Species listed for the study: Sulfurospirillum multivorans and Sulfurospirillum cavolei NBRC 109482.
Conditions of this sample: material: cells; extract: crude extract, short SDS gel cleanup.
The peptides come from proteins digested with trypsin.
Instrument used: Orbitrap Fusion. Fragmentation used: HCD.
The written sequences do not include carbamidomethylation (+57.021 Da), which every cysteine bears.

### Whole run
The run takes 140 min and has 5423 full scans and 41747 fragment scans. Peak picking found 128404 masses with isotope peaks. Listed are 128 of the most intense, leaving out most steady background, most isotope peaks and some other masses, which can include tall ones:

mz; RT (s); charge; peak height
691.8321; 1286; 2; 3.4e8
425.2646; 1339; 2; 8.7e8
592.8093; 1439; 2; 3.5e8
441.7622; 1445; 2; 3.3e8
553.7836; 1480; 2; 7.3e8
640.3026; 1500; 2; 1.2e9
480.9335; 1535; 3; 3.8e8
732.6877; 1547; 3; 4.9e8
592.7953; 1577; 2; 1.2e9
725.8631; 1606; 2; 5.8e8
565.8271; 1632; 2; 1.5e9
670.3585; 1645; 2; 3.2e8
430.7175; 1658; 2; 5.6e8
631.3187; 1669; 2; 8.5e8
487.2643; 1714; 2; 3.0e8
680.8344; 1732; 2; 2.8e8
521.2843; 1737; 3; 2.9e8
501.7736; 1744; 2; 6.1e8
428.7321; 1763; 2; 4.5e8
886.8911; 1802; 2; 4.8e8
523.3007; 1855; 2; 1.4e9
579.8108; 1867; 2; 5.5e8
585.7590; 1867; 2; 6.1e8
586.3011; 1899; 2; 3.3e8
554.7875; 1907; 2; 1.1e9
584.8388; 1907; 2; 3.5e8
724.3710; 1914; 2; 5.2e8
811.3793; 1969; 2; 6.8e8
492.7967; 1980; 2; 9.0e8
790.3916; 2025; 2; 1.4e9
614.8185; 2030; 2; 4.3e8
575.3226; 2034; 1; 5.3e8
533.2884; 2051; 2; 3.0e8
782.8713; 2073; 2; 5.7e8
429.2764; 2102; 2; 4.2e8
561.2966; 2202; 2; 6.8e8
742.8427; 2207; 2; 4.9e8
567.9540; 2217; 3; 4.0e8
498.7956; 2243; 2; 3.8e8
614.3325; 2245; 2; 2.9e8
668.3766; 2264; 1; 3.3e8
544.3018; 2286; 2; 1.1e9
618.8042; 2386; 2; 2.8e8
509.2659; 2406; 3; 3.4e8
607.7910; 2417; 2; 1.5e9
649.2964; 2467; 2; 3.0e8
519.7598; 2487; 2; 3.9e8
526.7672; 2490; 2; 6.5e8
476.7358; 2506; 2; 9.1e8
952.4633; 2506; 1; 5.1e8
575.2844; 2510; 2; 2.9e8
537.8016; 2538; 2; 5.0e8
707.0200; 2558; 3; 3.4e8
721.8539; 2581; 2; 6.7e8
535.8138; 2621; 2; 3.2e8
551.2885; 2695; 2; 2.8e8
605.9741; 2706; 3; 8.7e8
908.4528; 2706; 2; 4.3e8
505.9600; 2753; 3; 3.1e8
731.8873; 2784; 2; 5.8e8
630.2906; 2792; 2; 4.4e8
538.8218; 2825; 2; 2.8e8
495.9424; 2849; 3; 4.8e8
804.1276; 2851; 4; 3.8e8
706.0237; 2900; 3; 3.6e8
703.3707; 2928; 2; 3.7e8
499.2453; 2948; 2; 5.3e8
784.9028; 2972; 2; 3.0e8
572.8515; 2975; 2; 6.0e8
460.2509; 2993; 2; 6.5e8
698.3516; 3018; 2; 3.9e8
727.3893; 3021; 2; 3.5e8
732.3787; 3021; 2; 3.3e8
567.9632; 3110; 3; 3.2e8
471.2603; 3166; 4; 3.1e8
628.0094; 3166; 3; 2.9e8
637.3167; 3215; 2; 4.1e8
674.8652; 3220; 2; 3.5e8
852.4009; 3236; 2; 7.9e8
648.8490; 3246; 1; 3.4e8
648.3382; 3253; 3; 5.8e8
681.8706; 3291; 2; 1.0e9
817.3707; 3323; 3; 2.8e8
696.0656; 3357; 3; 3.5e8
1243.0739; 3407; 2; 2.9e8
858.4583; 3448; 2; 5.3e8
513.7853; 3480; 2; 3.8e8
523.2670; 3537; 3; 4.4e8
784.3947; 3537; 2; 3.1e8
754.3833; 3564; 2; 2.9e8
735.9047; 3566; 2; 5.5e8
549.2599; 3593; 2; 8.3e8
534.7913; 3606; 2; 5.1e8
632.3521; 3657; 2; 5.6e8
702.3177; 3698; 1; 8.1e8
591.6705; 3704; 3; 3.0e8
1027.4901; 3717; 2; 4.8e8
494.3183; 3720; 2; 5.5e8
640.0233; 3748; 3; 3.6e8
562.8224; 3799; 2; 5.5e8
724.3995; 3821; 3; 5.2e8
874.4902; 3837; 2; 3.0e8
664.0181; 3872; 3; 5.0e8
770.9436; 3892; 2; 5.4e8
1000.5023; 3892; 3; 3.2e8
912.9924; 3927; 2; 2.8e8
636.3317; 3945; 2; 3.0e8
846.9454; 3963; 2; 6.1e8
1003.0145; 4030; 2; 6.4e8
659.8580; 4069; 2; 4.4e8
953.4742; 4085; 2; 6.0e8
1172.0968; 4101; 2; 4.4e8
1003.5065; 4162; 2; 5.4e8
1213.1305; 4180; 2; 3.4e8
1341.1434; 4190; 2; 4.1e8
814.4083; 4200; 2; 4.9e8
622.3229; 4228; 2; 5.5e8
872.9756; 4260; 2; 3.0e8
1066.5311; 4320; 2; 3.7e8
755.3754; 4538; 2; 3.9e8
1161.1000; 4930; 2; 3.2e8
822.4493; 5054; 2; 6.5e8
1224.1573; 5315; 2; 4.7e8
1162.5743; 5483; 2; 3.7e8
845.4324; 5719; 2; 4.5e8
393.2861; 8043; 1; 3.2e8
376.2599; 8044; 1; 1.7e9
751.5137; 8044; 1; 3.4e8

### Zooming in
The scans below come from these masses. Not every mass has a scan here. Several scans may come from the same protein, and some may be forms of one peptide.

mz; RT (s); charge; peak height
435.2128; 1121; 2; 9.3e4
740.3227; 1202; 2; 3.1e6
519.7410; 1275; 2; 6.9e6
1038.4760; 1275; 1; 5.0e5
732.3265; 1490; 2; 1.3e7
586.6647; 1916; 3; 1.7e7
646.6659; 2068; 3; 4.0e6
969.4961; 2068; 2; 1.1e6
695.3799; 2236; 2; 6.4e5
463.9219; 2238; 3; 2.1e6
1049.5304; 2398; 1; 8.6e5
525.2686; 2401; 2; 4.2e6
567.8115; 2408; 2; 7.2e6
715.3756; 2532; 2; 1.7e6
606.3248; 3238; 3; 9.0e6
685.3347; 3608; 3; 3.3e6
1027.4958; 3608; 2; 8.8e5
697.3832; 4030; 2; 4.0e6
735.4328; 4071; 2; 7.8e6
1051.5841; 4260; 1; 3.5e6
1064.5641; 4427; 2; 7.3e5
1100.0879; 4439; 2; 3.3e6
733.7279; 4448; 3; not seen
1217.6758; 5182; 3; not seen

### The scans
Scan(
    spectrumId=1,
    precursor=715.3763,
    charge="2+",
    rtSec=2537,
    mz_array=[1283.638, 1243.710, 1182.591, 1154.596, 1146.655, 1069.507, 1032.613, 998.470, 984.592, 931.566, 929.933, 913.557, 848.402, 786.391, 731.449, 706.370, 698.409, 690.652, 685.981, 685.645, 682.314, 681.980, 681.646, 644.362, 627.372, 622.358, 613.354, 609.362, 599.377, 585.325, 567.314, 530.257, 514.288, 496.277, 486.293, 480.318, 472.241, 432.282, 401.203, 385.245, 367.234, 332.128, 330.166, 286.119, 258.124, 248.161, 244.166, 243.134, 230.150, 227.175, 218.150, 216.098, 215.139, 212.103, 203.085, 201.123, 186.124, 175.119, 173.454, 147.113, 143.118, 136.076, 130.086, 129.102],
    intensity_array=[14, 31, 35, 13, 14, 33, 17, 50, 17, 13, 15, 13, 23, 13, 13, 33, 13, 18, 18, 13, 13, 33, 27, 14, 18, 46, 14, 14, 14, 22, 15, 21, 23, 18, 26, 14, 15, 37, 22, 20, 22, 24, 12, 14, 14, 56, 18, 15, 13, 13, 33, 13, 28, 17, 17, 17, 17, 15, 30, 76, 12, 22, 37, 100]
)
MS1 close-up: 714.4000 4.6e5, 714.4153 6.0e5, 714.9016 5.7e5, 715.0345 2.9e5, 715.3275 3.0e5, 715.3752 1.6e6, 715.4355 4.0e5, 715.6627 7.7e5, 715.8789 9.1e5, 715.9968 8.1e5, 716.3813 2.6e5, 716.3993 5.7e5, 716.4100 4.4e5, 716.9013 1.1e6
Top candidate: ELSNRWPDALTK [confident, 99%]
Assigned peaks: 129.10 y1-H2O, 130.09 y1-NH3, 147.11 y1, 215.14 a2, 230.15 y2-H2O, 243.13 b2, 248.16 y2, 330.17 b3, 401.20 int(DALT), 432.28 y4, 644.36 y6, 706.37 precursor-H2O^2, 786.39 b6, 998.47 b8, 1069.51 b9, 1154.60 a10, 1182.59 b10, 1283.64 b11

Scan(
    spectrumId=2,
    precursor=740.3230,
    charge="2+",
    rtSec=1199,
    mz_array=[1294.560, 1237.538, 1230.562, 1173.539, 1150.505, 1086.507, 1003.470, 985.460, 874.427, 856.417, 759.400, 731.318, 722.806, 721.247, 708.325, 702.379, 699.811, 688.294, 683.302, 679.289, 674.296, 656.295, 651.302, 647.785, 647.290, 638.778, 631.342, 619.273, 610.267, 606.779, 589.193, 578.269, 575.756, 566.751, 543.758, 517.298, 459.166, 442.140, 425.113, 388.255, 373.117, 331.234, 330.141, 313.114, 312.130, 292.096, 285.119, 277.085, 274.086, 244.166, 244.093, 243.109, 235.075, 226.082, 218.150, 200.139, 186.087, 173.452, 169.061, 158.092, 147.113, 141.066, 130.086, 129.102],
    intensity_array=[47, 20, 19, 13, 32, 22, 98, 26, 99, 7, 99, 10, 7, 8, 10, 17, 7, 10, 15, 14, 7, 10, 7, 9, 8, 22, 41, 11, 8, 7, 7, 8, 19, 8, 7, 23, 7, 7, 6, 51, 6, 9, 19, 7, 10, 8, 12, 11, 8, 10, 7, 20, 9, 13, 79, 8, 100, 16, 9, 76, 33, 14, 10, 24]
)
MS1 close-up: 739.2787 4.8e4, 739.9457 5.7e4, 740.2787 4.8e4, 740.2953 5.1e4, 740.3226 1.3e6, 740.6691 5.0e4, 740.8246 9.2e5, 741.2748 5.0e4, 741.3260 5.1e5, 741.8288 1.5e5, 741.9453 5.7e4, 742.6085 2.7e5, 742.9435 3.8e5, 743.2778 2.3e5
Top candidate: NAGSM(ox)EDGANEGIAK [confident, 99%]
Assigned peaks: 129.10 y1-H2O, 130.09 y1-NH3, 147.11 y1, 158.09 a2, 169.06 b2-NH3, 186.09 b2, 200.14 y2-H2O, 218.15 y2, 226.08 b3-NH3, 235.08 int(SM(ox)), 243.11 b3, 244.09 int(NE), 274.09 int(GSM(ox)-H2O), 277.09 int(M(ox)E), 292.10 int(GSM(ox)), 312.13 b4-H2O, 313.11 b4-NH3, 330.14 b4, 331.23 y3, 388.26 y4, 459.17 b5-H2O, 517.30 y5, 543.76 y11-CH4SO^2, 566.75 y11-H2O^2, 575.76 y11^2, 589.19 b6-NH3, 610.27 y12-H2O^2, 619.27 y12^2, 631.34 y6, 638.78 y13-H2O^2, 647.79 y13^2, 651.30 y14-CH4SO^2, 674.30 y14-H2O^2, 683.30 y14^2, 702.38 y7, 708.33 precursor-CH4SO^2, 721.25 b7, 731.32 precursor-H2O^2, 759.40 y8, 856.42 y9-H2O, 874.43 y9, 985.46 y10-H2O, 1003.47 y10, 1086.51 y11-CH4SO, 1150.51 y11, 1173.54 y12-CH4SO, 1230.56 y13-CH4SO, 1237.54 y12, 1294.56 y13

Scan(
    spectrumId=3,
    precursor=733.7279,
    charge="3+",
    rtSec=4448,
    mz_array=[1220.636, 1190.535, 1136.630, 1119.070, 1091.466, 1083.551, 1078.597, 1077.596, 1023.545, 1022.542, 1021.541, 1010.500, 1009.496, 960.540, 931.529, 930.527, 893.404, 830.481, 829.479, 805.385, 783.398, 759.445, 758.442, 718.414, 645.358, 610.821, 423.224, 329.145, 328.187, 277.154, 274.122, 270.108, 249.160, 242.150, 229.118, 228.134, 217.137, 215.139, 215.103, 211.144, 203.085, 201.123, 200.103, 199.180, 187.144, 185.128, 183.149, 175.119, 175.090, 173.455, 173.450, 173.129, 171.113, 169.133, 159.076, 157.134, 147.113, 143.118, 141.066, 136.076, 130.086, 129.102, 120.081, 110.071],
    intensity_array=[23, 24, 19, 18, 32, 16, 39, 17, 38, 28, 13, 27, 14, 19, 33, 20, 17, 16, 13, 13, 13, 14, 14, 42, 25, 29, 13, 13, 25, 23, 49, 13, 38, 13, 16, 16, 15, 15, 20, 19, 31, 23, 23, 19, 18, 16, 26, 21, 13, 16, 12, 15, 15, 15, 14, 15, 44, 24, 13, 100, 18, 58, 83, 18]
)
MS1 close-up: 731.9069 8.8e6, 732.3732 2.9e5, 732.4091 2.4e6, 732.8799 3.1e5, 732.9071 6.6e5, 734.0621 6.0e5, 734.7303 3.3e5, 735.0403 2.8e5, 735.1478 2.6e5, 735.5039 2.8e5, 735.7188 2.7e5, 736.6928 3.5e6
Top candidate: AQEVSQINVNGVEIPVVFEK [fairly confident, 90%]
Assigned peaks: 120.08 imm F, 129.10 y1-H2O, 130.09 y1-NH3, 147.11 y1, 200.10 b2, 329.15 b3, 423.22 y3, 718.41 y6, 960.54 y8, 1083.55 b10

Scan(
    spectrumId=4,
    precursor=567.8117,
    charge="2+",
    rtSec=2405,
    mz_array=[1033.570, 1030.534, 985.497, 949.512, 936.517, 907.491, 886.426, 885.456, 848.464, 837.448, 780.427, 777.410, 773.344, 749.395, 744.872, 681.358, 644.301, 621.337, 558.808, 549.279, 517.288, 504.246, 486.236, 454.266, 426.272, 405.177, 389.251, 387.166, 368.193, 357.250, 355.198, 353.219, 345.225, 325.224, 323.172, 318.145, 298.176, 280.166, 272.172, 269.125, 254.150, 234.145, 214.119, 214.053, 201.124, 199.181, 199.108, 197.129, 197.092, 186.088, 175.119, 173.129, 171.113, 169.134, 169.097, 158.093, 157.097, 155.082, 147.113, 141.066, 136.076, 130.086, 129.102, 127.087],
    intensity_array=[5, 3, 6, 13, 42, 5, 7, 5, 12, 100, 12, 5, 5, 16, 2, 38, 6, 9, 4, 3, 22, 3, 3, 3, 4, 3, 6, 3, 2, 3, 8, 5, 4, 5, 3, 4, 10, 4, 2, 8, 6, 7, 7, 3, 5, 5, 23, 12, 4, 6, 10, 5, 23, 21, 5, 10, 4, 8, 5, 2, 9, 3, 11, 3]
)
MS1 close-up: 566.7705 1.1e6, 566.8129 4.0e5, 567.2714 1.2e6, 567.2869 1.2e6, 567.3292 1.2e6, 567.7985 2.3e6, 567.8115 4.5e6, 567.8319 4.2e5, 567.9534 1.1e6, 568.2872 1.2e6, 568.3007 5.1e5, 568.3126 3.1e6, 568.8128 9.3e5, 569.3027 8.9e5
Top candidate: TPVGVYEITR [confident, 99%]
Assigned peaks: 129.10 int(VG-CO), 136.08 imm Y, 157.10 int(VG), 158.09 y1-NH3, 169.13 int(PV-CO), 171.11 a2, 175.12 y1, 197.13 int(PV), 199.11 b2, 254.15 int(PVG), 280.17 b3-H2O, 298.18 b3, 353.22 int(PVGV), 355.20 b4, 389.25 y3, 426.27 a5, 454.27 b5, 517.29 y9^2, 558.81 precursor-H2O^2, 681.36 y5, 780.43 y6, 837.45 y7, 936.52 y8, 1033.57 y9

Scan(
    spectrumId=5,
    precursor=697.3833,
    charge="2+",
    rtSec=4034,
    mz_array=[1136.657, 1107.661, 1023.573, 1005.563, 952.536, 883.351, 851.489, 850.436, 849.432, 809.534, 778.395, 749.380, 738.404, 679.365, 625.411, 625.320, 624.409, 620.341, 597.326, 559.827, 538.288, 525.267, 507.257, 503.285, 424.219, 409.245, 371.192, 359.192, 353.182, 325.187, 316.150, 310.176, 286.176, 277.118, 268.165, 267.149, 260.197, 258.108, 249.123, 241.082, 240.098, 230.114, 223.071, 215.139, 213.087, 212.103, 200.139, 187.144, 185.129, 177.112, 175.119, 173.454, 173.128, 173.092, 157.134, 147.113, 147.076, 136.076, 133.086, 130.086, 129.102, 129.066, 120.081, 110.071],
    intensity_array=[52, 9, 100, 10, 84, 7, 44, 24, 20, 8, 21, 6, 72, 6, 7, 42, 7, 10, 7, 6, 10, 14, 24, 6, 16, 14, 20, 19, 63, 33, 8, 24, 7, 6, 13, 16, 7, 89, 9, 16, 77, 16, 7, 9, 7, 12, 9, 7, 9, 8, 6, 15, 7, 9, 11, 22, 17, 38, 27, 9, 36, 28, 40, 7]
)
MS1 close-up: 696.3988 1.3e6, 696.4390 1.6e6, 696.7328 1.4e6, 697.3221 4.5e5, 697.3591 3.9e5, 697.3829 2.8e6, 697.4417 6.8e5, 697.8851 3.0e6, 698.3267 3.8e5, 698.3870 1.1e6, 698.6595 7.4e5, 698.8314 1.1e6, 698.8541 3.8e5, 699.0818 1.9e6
Top candidate: EQIATILSEVYK [confident, 99%]
Assigned peaks: 129.10 y1-H2O, 130.09 y1-NH3, 136.08 imm Y, 147.11 y1, 157.13 int(IA-CO), 173.09 int(AT), 185.13 int(IA), 187.14 int(TI-CO), 215.14 int(TI), 230.11 a2, 240.10 b2-H2O, 241.08 b2-NH3, 258.11 b2, 268.17 int(IAT-H2O), 286.18 int(IAT), 310.18 y2, 316.15 int(SEV), 353.18 b3-H2O, 371.19 b3, 409.25 y3, 424.22 b4-H2O, 503.29 y9-H2O^2, 525.27 b5-H2O, 538.29 y4, 559.83 y10-H2O^2, 625.32 y5, 738.40 y6, 851.49 y7, 952.54 y8, 1005.56 y9-H2O, 1023.57 y9, 1136.66 y10

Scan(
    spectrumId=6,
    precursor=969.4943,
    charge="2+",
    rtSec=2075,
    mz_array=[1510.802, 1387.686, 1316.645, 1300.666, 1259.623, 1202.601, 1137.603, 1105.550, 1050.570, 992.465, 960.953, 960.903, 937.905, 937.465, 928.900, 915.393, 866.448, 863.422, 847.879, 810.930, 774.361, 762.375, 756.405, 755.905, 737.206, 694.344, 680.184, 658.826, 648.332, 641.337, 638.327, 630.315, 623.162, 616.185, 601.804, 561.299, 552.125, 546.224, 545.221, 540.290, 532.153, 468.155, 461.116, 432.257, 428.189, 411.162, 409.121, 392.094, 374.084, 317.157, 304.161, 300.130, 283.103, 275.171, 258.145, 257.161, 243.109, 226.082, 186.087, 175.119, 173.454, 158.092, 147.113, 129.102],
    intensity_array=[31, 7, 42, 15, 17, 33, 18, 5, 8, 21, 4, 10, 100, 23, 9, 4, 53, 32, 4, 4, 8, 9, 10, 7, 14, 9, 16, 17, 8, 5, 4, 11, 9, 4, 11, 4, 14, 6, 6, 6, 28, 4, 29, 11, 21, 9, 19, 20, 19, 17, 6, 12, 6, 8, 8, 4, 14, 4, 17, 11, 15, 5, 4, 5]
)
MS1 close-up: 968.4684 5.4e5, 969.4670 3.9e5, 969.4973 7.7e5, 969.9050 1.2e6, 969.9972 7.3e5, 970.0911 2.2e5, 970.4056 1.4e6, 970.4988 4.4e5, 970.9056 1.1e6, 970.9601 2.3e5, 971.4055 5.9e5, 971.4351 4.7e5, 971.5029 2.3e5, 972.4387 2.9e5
Top candidate: NANQPIYSLAPQTHQQK [confident, 99%]
Assigned peaks: 129.10 y1-H2O, 147.11 y1, 158.09 a2, 186.09 b2, 257.16 y2-H2O, 258.15 y2-NH3, 275.17 y2, 283.10 b3-NH3, 300.13 b3, 411.16 b4-NH3, 428.19 b4, 540.29 y4, 638.33 b6, 641.34 y5, 755.91 y13^2, 756.41 y13^2 13C, 810.93 y14-H2O^2, 866.45 y7, 1050.57 y9, 1137.60 y10, 1300.67 y11, 1510.80 y13

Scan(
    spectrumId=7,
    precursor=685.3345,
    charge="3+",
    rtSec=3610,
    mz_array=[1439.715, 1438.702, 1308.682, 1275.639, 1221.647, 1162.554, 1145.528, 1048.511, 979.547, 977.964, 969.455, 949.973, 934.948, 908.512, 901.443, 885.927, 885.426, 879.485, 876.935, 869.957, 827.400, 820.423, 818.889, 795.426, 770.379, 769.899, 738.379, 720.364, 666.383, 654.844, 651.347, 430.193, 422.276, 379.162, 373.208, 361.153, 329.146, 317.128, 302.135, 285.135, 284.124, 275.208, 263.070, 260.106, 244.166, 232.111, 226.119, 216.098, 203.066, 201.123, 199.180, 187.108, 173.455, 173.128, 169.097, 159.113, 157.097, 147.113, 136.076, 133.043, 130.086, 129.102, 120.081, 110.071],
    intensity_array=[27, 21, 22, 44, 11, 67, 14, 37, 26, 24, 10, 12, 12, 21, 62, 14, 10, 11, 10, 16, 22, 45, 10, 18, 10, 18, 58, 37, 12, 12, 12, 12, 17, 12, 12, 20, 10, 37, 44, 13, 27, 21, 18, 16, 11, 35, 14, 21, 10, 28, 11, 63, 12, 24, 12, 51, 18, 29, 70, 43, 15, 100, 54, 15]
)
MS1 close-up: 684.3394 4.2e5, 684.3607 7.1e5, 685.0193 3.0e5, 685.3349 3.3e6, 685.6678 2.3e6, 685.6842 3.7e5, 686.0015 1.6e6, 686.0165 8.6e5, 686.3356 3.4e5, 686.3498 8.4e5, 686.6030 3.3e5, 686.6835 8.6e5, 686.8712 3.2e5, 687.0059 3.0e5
Top candidate: VSDVNTYLNFYSNDFKK [confident, 99%]
Assigned peaks: 120.08 imm F, 129.10 y1-H2O, 130.09 y1-NH3, 136.08 imm Y, 147.11 y1, 159.11 a2, 169.10 b2-H2O, 187.11 b2, 203.07 int(SD), 216.10 int(NT), 275.21 y2, 284.12 b3-H2O, 302.14 b3, 329.15 int(DVN), 361.15 int(NTY-H2O), 379.16 int(NTY), 422.28 y3, 430.19 int(DVNT), 651.35 y5, 720.36 y6-H2O, 738.38 y6, 770.38 y12^2, 818.89 y13-NH3^2, 827.40 y13^2, 876.94 y14^2, 901.44 y7, 969.46 y16-NH3^2, 977.96 y16^2, 1048.51 y8, 1145.53 y9-NH3, 1162.55 y9, 1275.64 y10, 1438.70 y11, 1439.72 y11 13C

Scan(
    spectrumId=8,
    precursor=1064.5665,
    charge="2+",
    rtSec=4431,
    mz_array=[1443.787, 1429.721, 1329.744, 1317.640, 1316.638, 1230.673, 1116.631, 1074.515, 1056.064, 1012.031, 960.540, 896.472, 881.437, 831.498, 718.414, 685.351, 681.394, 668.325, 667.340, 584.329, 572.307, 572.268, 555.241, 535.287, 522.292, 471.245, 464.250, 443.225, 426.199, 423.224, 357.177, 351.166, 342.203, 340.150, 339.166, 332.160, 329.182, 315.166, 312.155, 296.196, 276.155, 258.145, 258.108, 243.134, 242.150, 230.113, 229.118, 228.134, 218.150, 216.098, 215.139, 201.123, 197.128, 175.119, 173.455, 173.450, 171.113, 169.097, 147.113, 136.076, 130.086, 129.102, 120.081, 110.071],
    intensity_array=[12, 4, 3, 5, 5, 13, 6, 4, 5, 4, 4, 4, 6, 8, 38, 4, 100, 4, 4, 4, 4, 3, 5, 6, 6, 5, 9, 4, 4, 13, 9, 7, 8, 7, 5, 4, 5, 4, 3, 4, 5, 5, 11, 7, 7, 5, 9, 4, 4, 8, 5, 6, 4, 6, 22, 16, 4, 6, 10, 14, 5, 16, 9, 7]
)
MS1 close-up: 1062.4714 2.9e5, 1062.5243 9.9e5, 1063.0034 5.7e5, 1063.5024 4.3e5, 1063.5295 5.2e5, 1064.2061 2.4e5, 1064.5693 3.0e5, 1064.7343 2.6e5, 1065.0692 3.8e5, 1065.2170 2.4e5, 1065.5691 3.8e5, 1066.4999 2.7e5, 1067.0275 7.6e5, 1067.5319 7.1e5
Against scan 3, this peptide measures about 71.04 Da lighter. Recurring here: that scan's y1, y3, y6 and y8. Moved by the same mass: that scan's b3 to 258.11 (b2 here).
Top candidate: QEVSQINVNGVEIPVVFEK [confident, 99%]
Assigned peaks: 120.08 imm F, 129.10 y1-H2O, 130.09 y1-NH3, 147.11 y1, 230.11 a2, 258.11 b2, 258.15 y2-H2O, 276.16 y2, 296.20 int(PVV), 315.17 int(VSQ), 329.18 a3, 339.17 b3-H2O, 340.15 b3-NH3, 342.20 int(VEI), 357.18 b3, 423.22 y3, 426.20 b4-H2O, 443.23 int(SQIN), 522.29 y4, 555.24 b5-NH3, 572.27 b5, 572.31 int(PVVFE), 667.34 b6-H2O, 668.33 b6-NH3, 685.35 b6, 718.41 y6, 831.50 y7, 881.44 b8-NH3, 960.54 y8, 1056.06 precursor-NH3^2, 1116.63 y10, 1230.67 y11, 1329.74 y12, 1443.79 y13

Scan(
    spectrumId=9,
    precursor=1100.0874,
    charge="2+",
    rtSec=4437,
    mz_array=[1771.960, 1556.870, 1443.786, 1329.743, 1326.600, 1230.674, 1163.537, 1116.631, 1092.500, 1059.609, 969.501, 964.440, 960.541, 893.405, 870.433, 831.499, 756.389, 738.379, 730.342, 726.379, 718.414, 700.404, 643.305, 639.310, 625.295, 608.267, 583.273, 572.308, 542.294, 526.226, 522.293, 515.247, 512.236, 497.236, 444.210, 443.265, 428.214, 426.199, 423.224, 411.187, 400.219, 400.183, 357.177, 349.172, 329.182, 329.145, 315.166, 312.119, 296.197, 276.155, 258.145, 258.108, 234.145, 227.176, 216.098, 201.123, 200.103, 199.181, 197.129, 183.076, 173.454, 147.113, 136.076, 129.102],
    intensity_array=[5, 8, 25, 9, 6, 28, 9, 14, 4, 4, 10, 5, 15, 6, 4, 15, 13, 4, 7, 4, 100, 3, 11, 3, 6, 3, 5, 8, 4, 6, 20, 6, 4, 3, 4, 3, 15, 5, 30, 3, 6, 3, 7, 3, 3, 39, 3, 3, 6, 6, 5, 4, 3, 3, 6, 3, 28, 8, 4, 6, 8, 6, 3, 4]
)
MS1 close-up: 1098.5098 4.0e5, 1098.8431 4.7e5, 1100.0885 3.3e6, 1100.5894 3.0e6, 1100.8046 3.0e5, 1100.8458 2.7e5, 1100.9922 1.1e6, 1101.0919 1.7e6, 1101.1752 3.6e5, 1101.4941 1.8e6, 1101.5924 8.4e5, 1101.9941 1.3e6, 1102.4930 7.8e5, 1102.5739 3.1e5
The same neutral mass as scan 3, at another charge and at about the same time. The peaks in common include that scan's b2, b3, y1, y3, y6 and y8.
Top candidate: AQEVSQINVNGVEIPVVFEK [confident, 99%]
Assigned peaks: 129.10 y1-H2O, 147.11 y1, 183.08 b2-NH3, 197.13 int(PV), 200.10 b2, 216.10 int(SQ), 258.11 int(QE), 258.15 y2-H2O, 276.16 y2, 296.20 int(PVV), 312.12 b3-NH3, 315.17 int(VSQ), 329.15 b3, 329.18 int(SQI), 357.18 int(QEV), 400.18 int(NGVE), 400.22 a4, 411.19 b4-NH3, 423.22 y3, 428.21 b4, 443.27 int(PVVF), 444.21 int(QEVS), 497.24 b5-H2O, 515.25 b5, 522.29 y4, 572.31 int(PVVFE), 625.30 b6-H2O, 643.31 b6, 700.40 y6-H2O, 718.41 y6, 738.38 b7-H2O, 756.39 b7, 831.50 y7, 870.43 b8, 960.54 y8, 969.50 b9, 1059.61 y9, 1116.63 y10, 1230.67 y11, 1329.74 y12, 1443.79 y13, 1556.87 y14, 1771.96 y16
Probable co-eluting peptide: IIGDETDMYAQAYFAYDSK (2+), giving 227.18 b2, 234.15 y2, 349.17 y3, 512.24 y4, 583.27 y5, 730.34 y6, 893.41 y7, 964.44 y8, 1092.50 y9, 1163.54 y10, 1326.60 y11

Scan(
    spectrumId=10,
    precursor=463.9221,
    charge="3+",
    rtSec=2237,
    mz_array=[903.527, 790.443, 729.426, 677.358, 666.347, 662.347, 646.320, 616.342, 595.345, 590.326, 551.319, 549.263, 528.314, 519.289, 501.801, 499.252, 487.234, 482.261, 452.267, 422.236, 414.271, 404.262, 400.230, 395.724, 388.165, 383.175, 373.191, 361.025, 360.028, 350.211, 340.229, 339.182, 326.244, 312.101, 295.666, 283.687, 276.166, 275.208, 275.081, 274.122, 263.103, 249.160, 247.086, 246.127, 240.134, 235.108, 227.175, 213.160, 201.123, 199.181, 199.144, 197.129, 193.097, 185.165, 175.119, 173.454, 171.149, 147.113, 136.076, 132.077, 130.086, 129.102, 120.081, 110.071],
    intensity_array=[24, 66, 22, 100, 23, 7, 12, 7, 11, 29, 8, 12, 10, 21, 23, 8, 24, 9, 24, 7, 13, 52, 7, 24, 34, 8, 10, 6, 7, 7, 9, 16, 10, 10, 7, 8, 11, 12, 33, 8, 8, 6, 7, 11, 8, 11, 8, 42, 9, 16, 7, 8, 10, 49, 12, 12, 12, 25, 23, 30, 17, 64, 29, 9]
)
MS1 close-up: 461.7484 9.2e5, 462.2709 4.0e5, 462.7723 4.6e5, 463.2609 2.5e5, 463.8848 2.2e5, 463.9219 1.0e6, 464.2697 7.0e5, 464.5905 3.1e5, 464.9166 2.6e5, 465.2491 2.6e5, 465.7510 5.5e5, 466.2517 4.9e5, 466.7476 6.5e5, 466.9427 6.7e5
Top candidate: NCLVILSADTRK [confident, 99%]
Assigned peaks: 129.10 y1-H2O, 130.09 y1-NH3, 147.11 y1, 185.17 int(LV-CO), 199.18 int(IL-CO), 201.12 int(LS), 213.16 int(LV), 227.18 int(IL), 246.13 int(CL-CO), 247.09 a2, 274.12 int(CL), 275.08 b2, 295.67 y5^2, 326.24 int(LVI), 339.18 y6^2, 373.19 int(CLV), 388.17 b3, 395.72 y7^2, 404.26 y3, 452.27 y8^2, 487.23 b4, 501.80 y9^2, 519.29 y4, 590.33 y5, 677.36 y6, 790.44 y7, 903.53 y8

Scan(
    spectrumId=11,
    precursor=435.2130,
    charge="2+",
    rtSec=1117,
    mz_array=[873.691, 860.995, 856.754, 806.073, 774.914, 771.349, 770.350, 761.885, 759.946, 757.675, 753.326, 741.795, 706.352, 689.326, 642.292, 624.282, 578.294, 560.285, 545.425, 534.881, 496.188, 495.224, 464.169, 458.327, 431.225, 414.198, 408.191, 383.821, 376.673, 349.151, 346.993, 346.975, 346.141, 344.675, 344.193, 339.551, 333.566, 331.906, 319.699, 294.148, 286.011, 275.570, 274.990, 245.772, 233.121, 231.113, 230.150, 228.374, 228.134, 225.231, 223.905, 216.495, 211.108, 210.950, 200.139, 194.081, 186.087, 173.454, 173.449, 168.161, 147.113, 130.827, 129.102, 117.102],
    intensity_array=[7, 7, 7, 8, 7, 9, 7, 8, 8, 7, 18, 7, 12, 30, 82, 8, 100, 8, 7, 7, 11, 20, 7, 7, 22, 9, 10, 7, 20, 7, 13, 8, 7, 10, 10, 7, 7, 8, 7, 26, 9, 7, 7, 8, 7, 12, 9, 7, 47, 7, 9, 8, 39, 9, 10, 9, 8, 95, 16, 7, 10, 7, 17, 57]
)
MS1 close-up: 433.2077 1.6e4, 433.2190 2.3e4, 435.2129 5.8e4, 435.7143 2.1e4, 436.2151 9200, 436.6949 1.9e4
Top candidate: VQFSNM(ox)K [confident, 99%]
Assigned peaks: 129.10 y1-H2O, 147.11 y1, 200.14 a2, 211.11 b2-NH3, 228.13 b2, 230.15 y2-CH4SO, 294.15 y2, 344.19 y3-CH4SO, 349.15 int(FSN), 376.67 y6-H2O^2, 408.19 y3, 431.23 y4-CH4SO, 495.22 y4, 496.19 int(FSNM(ox)), 578.29 y5-CH4SO, 624.28 y5-H2O, 642.29 y5, 706.35 y6-CH4SO, 753.33 y6-NH3, 770.35 y6

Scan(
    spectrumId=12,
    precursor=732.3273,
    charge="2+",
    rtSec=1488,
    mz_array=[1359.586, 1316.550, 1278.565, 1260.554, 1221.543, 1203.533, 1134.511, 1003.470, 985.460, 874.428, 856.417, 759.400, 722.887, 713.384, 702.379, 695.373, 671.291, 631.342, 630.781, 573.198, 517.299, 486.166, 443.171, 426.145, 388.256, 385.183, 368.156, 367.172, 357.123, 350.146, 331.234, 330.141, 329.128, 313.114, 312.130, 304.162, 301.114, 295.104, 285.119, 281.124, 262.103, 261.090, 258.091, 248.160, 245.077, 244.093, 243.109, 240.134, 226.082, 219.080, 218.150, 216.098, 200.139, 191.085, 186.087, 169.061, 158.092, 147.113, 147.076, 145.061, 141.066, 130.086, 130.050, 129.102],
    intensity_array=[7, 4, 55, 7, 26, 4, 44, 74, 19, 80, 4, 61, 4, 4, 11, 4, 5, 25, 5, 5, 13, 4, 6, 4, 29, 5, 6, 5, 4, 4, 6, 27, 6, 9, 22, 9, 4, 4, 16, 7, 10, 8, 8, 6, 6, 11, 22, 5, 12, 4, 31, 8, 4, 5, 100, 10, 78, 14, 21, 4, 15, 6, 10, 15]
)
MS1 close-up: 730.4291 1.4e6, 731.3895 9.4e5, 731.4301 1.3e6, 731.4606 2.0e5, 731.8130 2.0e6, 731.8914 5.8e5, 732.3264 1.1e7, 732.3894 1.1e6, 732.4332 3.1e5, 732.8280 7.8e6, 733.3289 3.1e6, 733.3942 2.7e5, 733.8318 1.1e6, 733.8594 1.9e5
Relative to scan 2, this peptide measures about 15.99 Da lighter. Recurring here: that scan's y3, y4, y5, y6, y7, y8, y9 and y10. Shifted by that mass: that scan's y11 to 1134.51, y12 to 1221.54, y13 to 1278.57.
Top candidate: NAGSMEDGANEGIAK [confident, 99%]
Assigned peaks: 129.10 y1-H2O, 130.09 y1-NH3, 145.06 int(GS), 147.11 y1, 158.09 a2, 169.06 b2-NH3, 186.09 b2, 191.09 int(SM-CO), 200.14 y2-H2O, 216.10 int(AGS), 218.15 y2, 219.08 int(SM), 226.08 b3-NH3, 243.11 b3, 244.09 int(NE), 245.08 int(ED), 261.09 int(ME), 301.11 int(NEG), 312.13 b4-H2O, 313.11 b4-NH3, 330.14 b4, 331.23 y3, 388.26 y4, 443.17 b5-H2O, 517.30 y5, 573.20 b6-NH3, 630.78 y13-H2O^2, 631.34 y6, 702.38 y7, 759.40 y8, 856.42 y9-H2O, 874.43 y9, 985.46 y10-H2O, 1003.47 y10, 1134.51 y11, 1203.53 y12-H2O, 1221.54 y12, 1260.55 y13-H2O, 1278.57 y13

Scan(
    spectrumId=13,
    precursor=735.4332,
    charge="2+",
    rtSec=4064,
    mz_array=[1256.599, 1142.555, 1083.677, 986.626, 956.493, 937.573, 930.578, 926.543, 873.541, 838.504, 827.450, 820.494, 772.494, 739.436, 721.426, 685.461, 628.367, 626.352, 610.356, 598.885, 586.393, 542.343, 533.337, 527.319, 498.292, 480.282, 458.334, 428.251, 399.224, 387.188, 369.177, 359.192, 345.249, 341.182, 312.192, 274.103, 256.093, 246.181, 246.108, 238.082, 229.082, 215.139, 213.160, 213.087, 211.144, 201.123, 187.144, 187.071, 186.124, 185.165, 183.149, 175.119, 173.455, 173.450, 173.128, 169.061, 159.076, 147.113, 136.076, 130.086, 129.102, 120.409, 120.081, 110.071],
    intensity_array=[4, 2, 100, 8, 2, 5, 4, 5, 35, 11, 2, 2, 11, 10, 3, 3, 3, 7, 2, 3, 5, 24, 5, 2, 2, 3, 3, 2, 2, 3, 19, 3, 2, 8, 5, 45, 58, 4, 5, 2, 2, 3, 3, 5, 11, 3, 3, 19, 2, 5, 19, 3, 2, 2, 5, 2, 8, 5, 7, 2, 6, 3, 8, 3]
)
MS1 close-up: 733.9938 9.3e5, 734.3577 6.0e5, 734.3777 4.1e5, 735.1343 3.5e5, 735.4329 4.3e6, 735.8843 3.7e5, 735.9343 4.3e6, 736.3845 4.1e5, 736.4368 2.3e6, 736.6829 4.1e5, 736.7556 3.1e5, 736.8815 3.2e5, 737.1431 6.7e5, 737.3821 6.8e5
Top candidate: DASLPITSVQLVVK [confident, 99%]
Assigned peaks: 129.10 y1-H2O, 130.09 y1-NH3, 147.11 y1, 159.08 a2, 169.06 b2-H2O, 173.13 int(SL-CO), 183.15 int(LP-CO), 185.17 int(LV-CO), 187.07 b2, 187.14 int(IT-CO), 201.12 int(SL), 211.14 int(LP), 213.16 int(LV), 215.14 int(IT), 246.11 a3, 246.18 y2, 256.09 b3-H2O, 274.10 b3, 312.19 int(PIT), 345.25 y3, 359.19 a4, 369.18 b4-H2O, 387.19 b4, 399.22 int(PITS), 428.25 int(SVQL), 458.33 y4, 498.29 int(PITSV), 533.34 y10-H2O^2, 542.34 y10^2, 586.39 y5, 598.89 y11^2, 626.35 int(PITSVQ), 685.46 y6, 772.49 y7, 873.54 y8, 986.63 y9, 1083.68 y10

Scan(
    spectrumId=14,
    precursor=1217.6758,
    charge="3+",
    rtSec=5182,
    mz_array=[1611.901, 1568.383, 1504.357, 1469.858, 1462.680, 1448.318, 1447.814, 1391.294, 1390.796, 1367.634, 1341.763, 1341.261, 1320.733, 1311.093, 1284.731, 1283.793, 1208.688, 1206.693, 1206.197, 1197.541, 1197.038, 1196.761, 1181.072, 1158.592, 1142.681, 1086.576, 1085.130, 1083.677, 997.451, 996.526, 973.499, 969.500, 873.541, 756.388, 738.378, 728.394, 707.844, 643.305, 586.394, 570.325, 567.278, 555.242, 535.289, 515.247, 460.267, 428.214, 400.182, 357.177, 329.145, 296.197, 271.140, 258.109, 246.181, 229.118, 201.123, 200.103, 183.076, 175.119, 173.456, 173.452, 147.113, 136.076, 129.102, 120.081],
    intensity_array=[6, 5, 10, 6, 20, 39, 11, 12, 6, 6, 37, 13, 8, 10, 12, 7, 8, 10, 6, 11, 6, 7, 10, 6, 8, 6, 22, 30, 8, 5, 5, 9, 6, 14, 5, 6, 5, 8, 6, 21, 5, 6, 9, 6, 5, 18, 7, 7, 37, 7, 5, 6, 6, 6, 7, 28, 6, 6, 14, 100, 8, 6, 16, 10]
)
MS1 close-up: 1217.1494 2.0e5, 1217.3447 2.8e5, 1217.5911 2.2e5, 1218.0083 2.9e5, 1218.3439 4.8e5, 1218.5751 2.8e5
Top candidate: AQEVSQINVNGVEIPVVFEKDASLPITSVQLVVK isolated at M+1 [confident, 99%]
Assigned peaks: 120.08 imm F, 129.10 y1-H2O, 147.11 y1, 183.08 b2-NH3, 200.10 b2, 246.18 y2, 271.14 int(VNG), 296.20 int(PVV), 329.15 b3, 357.18 int(QEV), 400.18 int(NGVE), 428.21 b4, 515.25 b5, 586.39 y5, 643.31 b6, 728.39 a7, 738.38 b7-H2O, 756.39 b7, 873.54 y8, 969.50 b9, 1083.68 y10, 1085.13 y20^2, 1196.76 y11, 1206.20 y22^2, 1206.69 y22^2 13C, 1283.79 y12, 1341.26 y25^2, 1341.76 y25^2 13C, 1390.80 y26^2, 1391.29 y26^2 13C, 1447.81 y27^2, 1448.32 y27^2 13C, 1469.86 y14, 1504.36 y28^2, 1568.38 y29^2, 1611.90 y30^2

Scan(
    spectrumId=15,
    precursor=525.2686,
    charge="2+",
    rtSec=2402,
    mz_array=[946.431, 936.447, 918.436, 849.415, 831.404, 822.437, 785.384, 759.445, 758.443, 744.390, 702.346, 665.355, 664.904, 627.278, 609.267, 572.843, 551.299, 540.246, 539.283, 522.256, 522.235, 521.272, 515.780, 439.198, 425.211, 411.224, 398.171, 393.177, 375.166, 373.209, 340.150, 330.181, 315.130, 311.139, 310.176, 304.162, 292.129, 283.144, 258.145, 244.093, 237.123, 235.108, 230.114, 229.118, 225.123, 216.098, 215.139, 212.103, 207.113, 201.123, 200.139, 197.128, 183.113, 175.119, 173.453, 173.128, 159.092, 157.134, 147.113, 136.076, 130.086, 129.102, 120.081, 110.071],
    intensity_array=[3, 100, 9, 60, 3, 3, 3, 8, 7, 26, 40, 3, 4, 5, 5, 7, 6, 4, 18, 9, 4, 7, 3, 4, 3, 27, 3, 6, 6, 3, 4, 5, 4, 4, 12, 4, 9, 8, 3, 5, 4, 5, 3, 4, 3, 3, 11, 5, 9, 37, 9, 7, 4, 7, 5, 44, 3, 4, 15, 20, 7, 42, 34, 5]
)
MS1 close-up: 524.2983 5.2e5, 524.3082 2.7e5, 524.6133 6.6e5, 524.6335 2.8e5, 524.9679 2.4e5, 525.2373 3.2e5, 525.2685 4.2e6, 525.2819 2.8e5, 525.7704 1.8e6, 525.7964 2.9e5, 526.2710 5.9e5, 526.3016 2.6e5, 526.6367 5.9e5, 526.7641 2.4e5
Top candidate: ISFYQTYK [confident, 99%]
Assigned peaks: 120.08 imm F, 129.10 y1-H2O, 130.09 y1-NH3, 136.08 imm Y, 147.11 y1, 173.13 a2, 183.11 b2-H2O, 201.12 b2, 207.11 int(SF-CO), 212.10 int(QT-H2O), 230.11 int(QT), 235.11 int(SF), 283.14 int(FY-CO), 292.13 int(YQ), 310.18 y2, 311.14 int(FY), 330.18 b3-H2O, 375.17 int(YQT-H2O), 393.18 int(YQT), 398.17 int(SFY), 411.22 y3, 425.21 y6^2, 439.20 int(FYQ), 521.27 y4-H2O, 522.26 y4-NH3, 539.28 y4, 540.25 int(FYQT), 702.35 y5, 831.40 y6-H2O, 849.42 y6, 918.44 y7-H2O, 936.45 y7

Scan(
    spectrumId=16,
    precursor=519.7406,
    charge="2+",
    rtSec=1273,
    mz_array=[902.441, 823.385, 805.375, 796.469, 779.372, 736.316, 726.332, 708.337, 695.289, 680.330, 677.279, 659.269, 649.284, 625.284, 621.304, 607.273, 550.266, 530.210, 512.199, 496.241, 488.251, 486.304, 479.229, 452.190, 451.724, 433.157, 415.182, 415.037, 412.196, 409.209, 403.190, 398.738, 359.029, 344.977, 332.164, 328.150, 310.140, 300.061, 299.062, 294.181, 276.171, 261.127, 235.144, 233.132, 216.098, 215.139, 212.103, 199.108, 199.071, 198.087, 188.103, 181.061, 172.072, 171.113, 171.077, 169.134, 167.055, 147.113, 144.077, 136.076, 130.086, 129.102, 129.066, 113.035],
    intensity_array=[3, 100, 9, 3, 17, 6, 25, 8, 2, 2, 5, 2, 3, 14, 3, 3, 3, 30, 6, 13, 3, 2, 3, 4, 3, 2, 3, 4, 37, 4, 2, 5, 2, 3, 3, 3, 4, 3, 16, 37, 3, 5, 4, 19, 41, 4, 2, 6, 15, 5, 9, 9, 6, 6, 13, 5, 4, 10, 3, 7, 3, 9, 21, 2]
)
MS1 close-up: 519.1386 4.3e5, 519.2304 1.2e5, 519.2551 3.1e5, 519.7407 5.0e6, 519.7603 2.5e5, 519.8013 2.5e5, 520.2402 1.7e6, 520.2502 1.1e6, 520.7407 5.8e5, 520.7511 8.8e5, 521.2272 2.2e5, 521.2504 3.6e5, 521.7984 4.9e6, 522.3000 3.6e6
Top candidate: TNPTESDFK [confident, 99%]
Assigned peaks: 129.10 y1-H2O, 130.09 y1-NH3, 147.11 y1, 171.11 int(PT-CO), 188.10 a2, 198.09 b2-H2O, 199.07 b2-NH3, 199.11 int(PT), 212.10 int(NP), 216.10 b2, 276.17 y2-H2O, 294.18 y2, 310.14 int(PTE-H2O), 328.15 int(PTE), 403.19 y7-H2O^2, 409.21 y3, 412.20 y7^2, 415.18 int(PTES), 433.16 int(TESD), 496.24 y4, 530.21 int(PTESD), 607.27 y5-H2O, 625.28 y5, 677.28 int(PTESDF), 726.33 y6, 805.38 y7-H2O, 823.39 y7

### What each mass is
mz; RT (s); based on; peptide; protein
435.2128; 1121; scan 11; VQFSNM(ox)K; Periplasmic protein (A0AA86ALH0)
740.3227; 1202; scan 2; NAGSM(ox)EDGANEGIAK; Zinc protease-like protein (A0AA86DXR4)
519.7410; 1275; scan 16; TNPTESDFK; Thoeris protein ThsB TIR-like domain-containing protein (A0AA86DZ89)
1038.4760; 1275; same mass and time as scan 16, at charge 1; TNPTESDFK; Thoeris protein ThsB TIR-like domain-containing protein (A0AA86DZ89)
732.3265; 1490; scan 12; NAGSMEDGANEGIAK; Zinc protease-like protein (A0AA86DXR4)
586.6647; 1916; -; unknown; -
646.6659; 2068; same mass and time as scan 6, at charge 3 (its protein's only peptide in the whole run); NANQPIYSLAPQTHQQK; mraY (rests on one peptide)
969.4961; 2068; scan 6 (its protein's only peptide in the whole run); NANQPIYSLAPQTHQQK; mraY (rests on one peptide)
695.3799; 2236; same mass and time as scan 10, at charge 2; NCLVILSADTRK; Thoeris protein ThsB TIR-like domain-containing protein (A0AA86DZ89)
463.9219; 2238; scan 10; NCLVILSADTRK; Thoeris protein ThsB TIR-like domain-containing protein (A0AA86DZ89)
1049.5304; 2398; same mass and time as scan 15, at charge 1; ISFYQTYK; Periplasmic protein (A0AA86ALH0)
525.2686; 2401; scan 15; ISFYQTYK; Periplasmic protein (A0AA86ALH0)
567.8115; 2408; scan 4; TPVGVYEITR; Periplasmic protein (A0AA86ALH0)
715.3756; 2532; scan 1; ELSNRWPDALTK; Thoeris protein ThsB TIR-like domain-containing protein (A0AA86DZ89)
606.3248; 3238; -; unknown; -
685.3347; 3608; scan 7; VSDVNTYLNFYSNDFKK; Periplasmic protein (A0AA86ALH0)
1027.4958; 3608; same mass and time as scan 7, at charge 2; VSDVNTYLNFYSNDFKK; Periplasmic protein (A0AA86ALH0)
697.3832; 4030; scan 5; EQIATILSEVYK; Periplasmic protein (A0AA86ALH0)
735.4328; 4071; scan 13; DASLPITSVQLVVK; Zinc protease-like protein (A0AA86DXR4)
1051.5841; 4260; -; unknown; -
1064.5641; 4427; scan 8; QEVSQINVNGVEIPVVFEK; Zinc protease-like protein (A0AA86DXR4)
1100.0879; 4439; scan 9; AQEVSQINVNGVEIPVVFEK; Zinc protease-like protein (A0AA86DXR4)
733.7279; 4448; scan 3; AQEVSQINVNGVEIPVVFEK; Zinc protease-like protein (A0AA86DXR4)
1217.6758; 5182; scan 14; AQEVSQINVNGVEIPVVFEKDASLPITSVQLVVK isolated at M+1; Zinc protease-like protein (A0AA86DXR4)

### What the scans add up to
- Scans 1, 10 and 16: 3 peptides of Thoeris protein ThsB TIR-like domain-containing protein (SMUL_1274, A0AA86DZ89). These scans cover residues 17-25, 75-86 and 121-132 of its 183 residues.
- Scans 2, 3, 8, 9, 12, 13 and 14: 5 peptides of Zinc protease-like protein (SMUL_1087, A0AA86DXR4). These scans cover residues 2-50 of its 416 residues.
- Scans 4, 5, 7, 11 and 15: 5 peptides of Periplasmic protein (SMUL_0522, A0AA86ALH0). These scans cover residues 155-164, 251-262, 269-285, 292-298 and 331-338 of its 365 residues.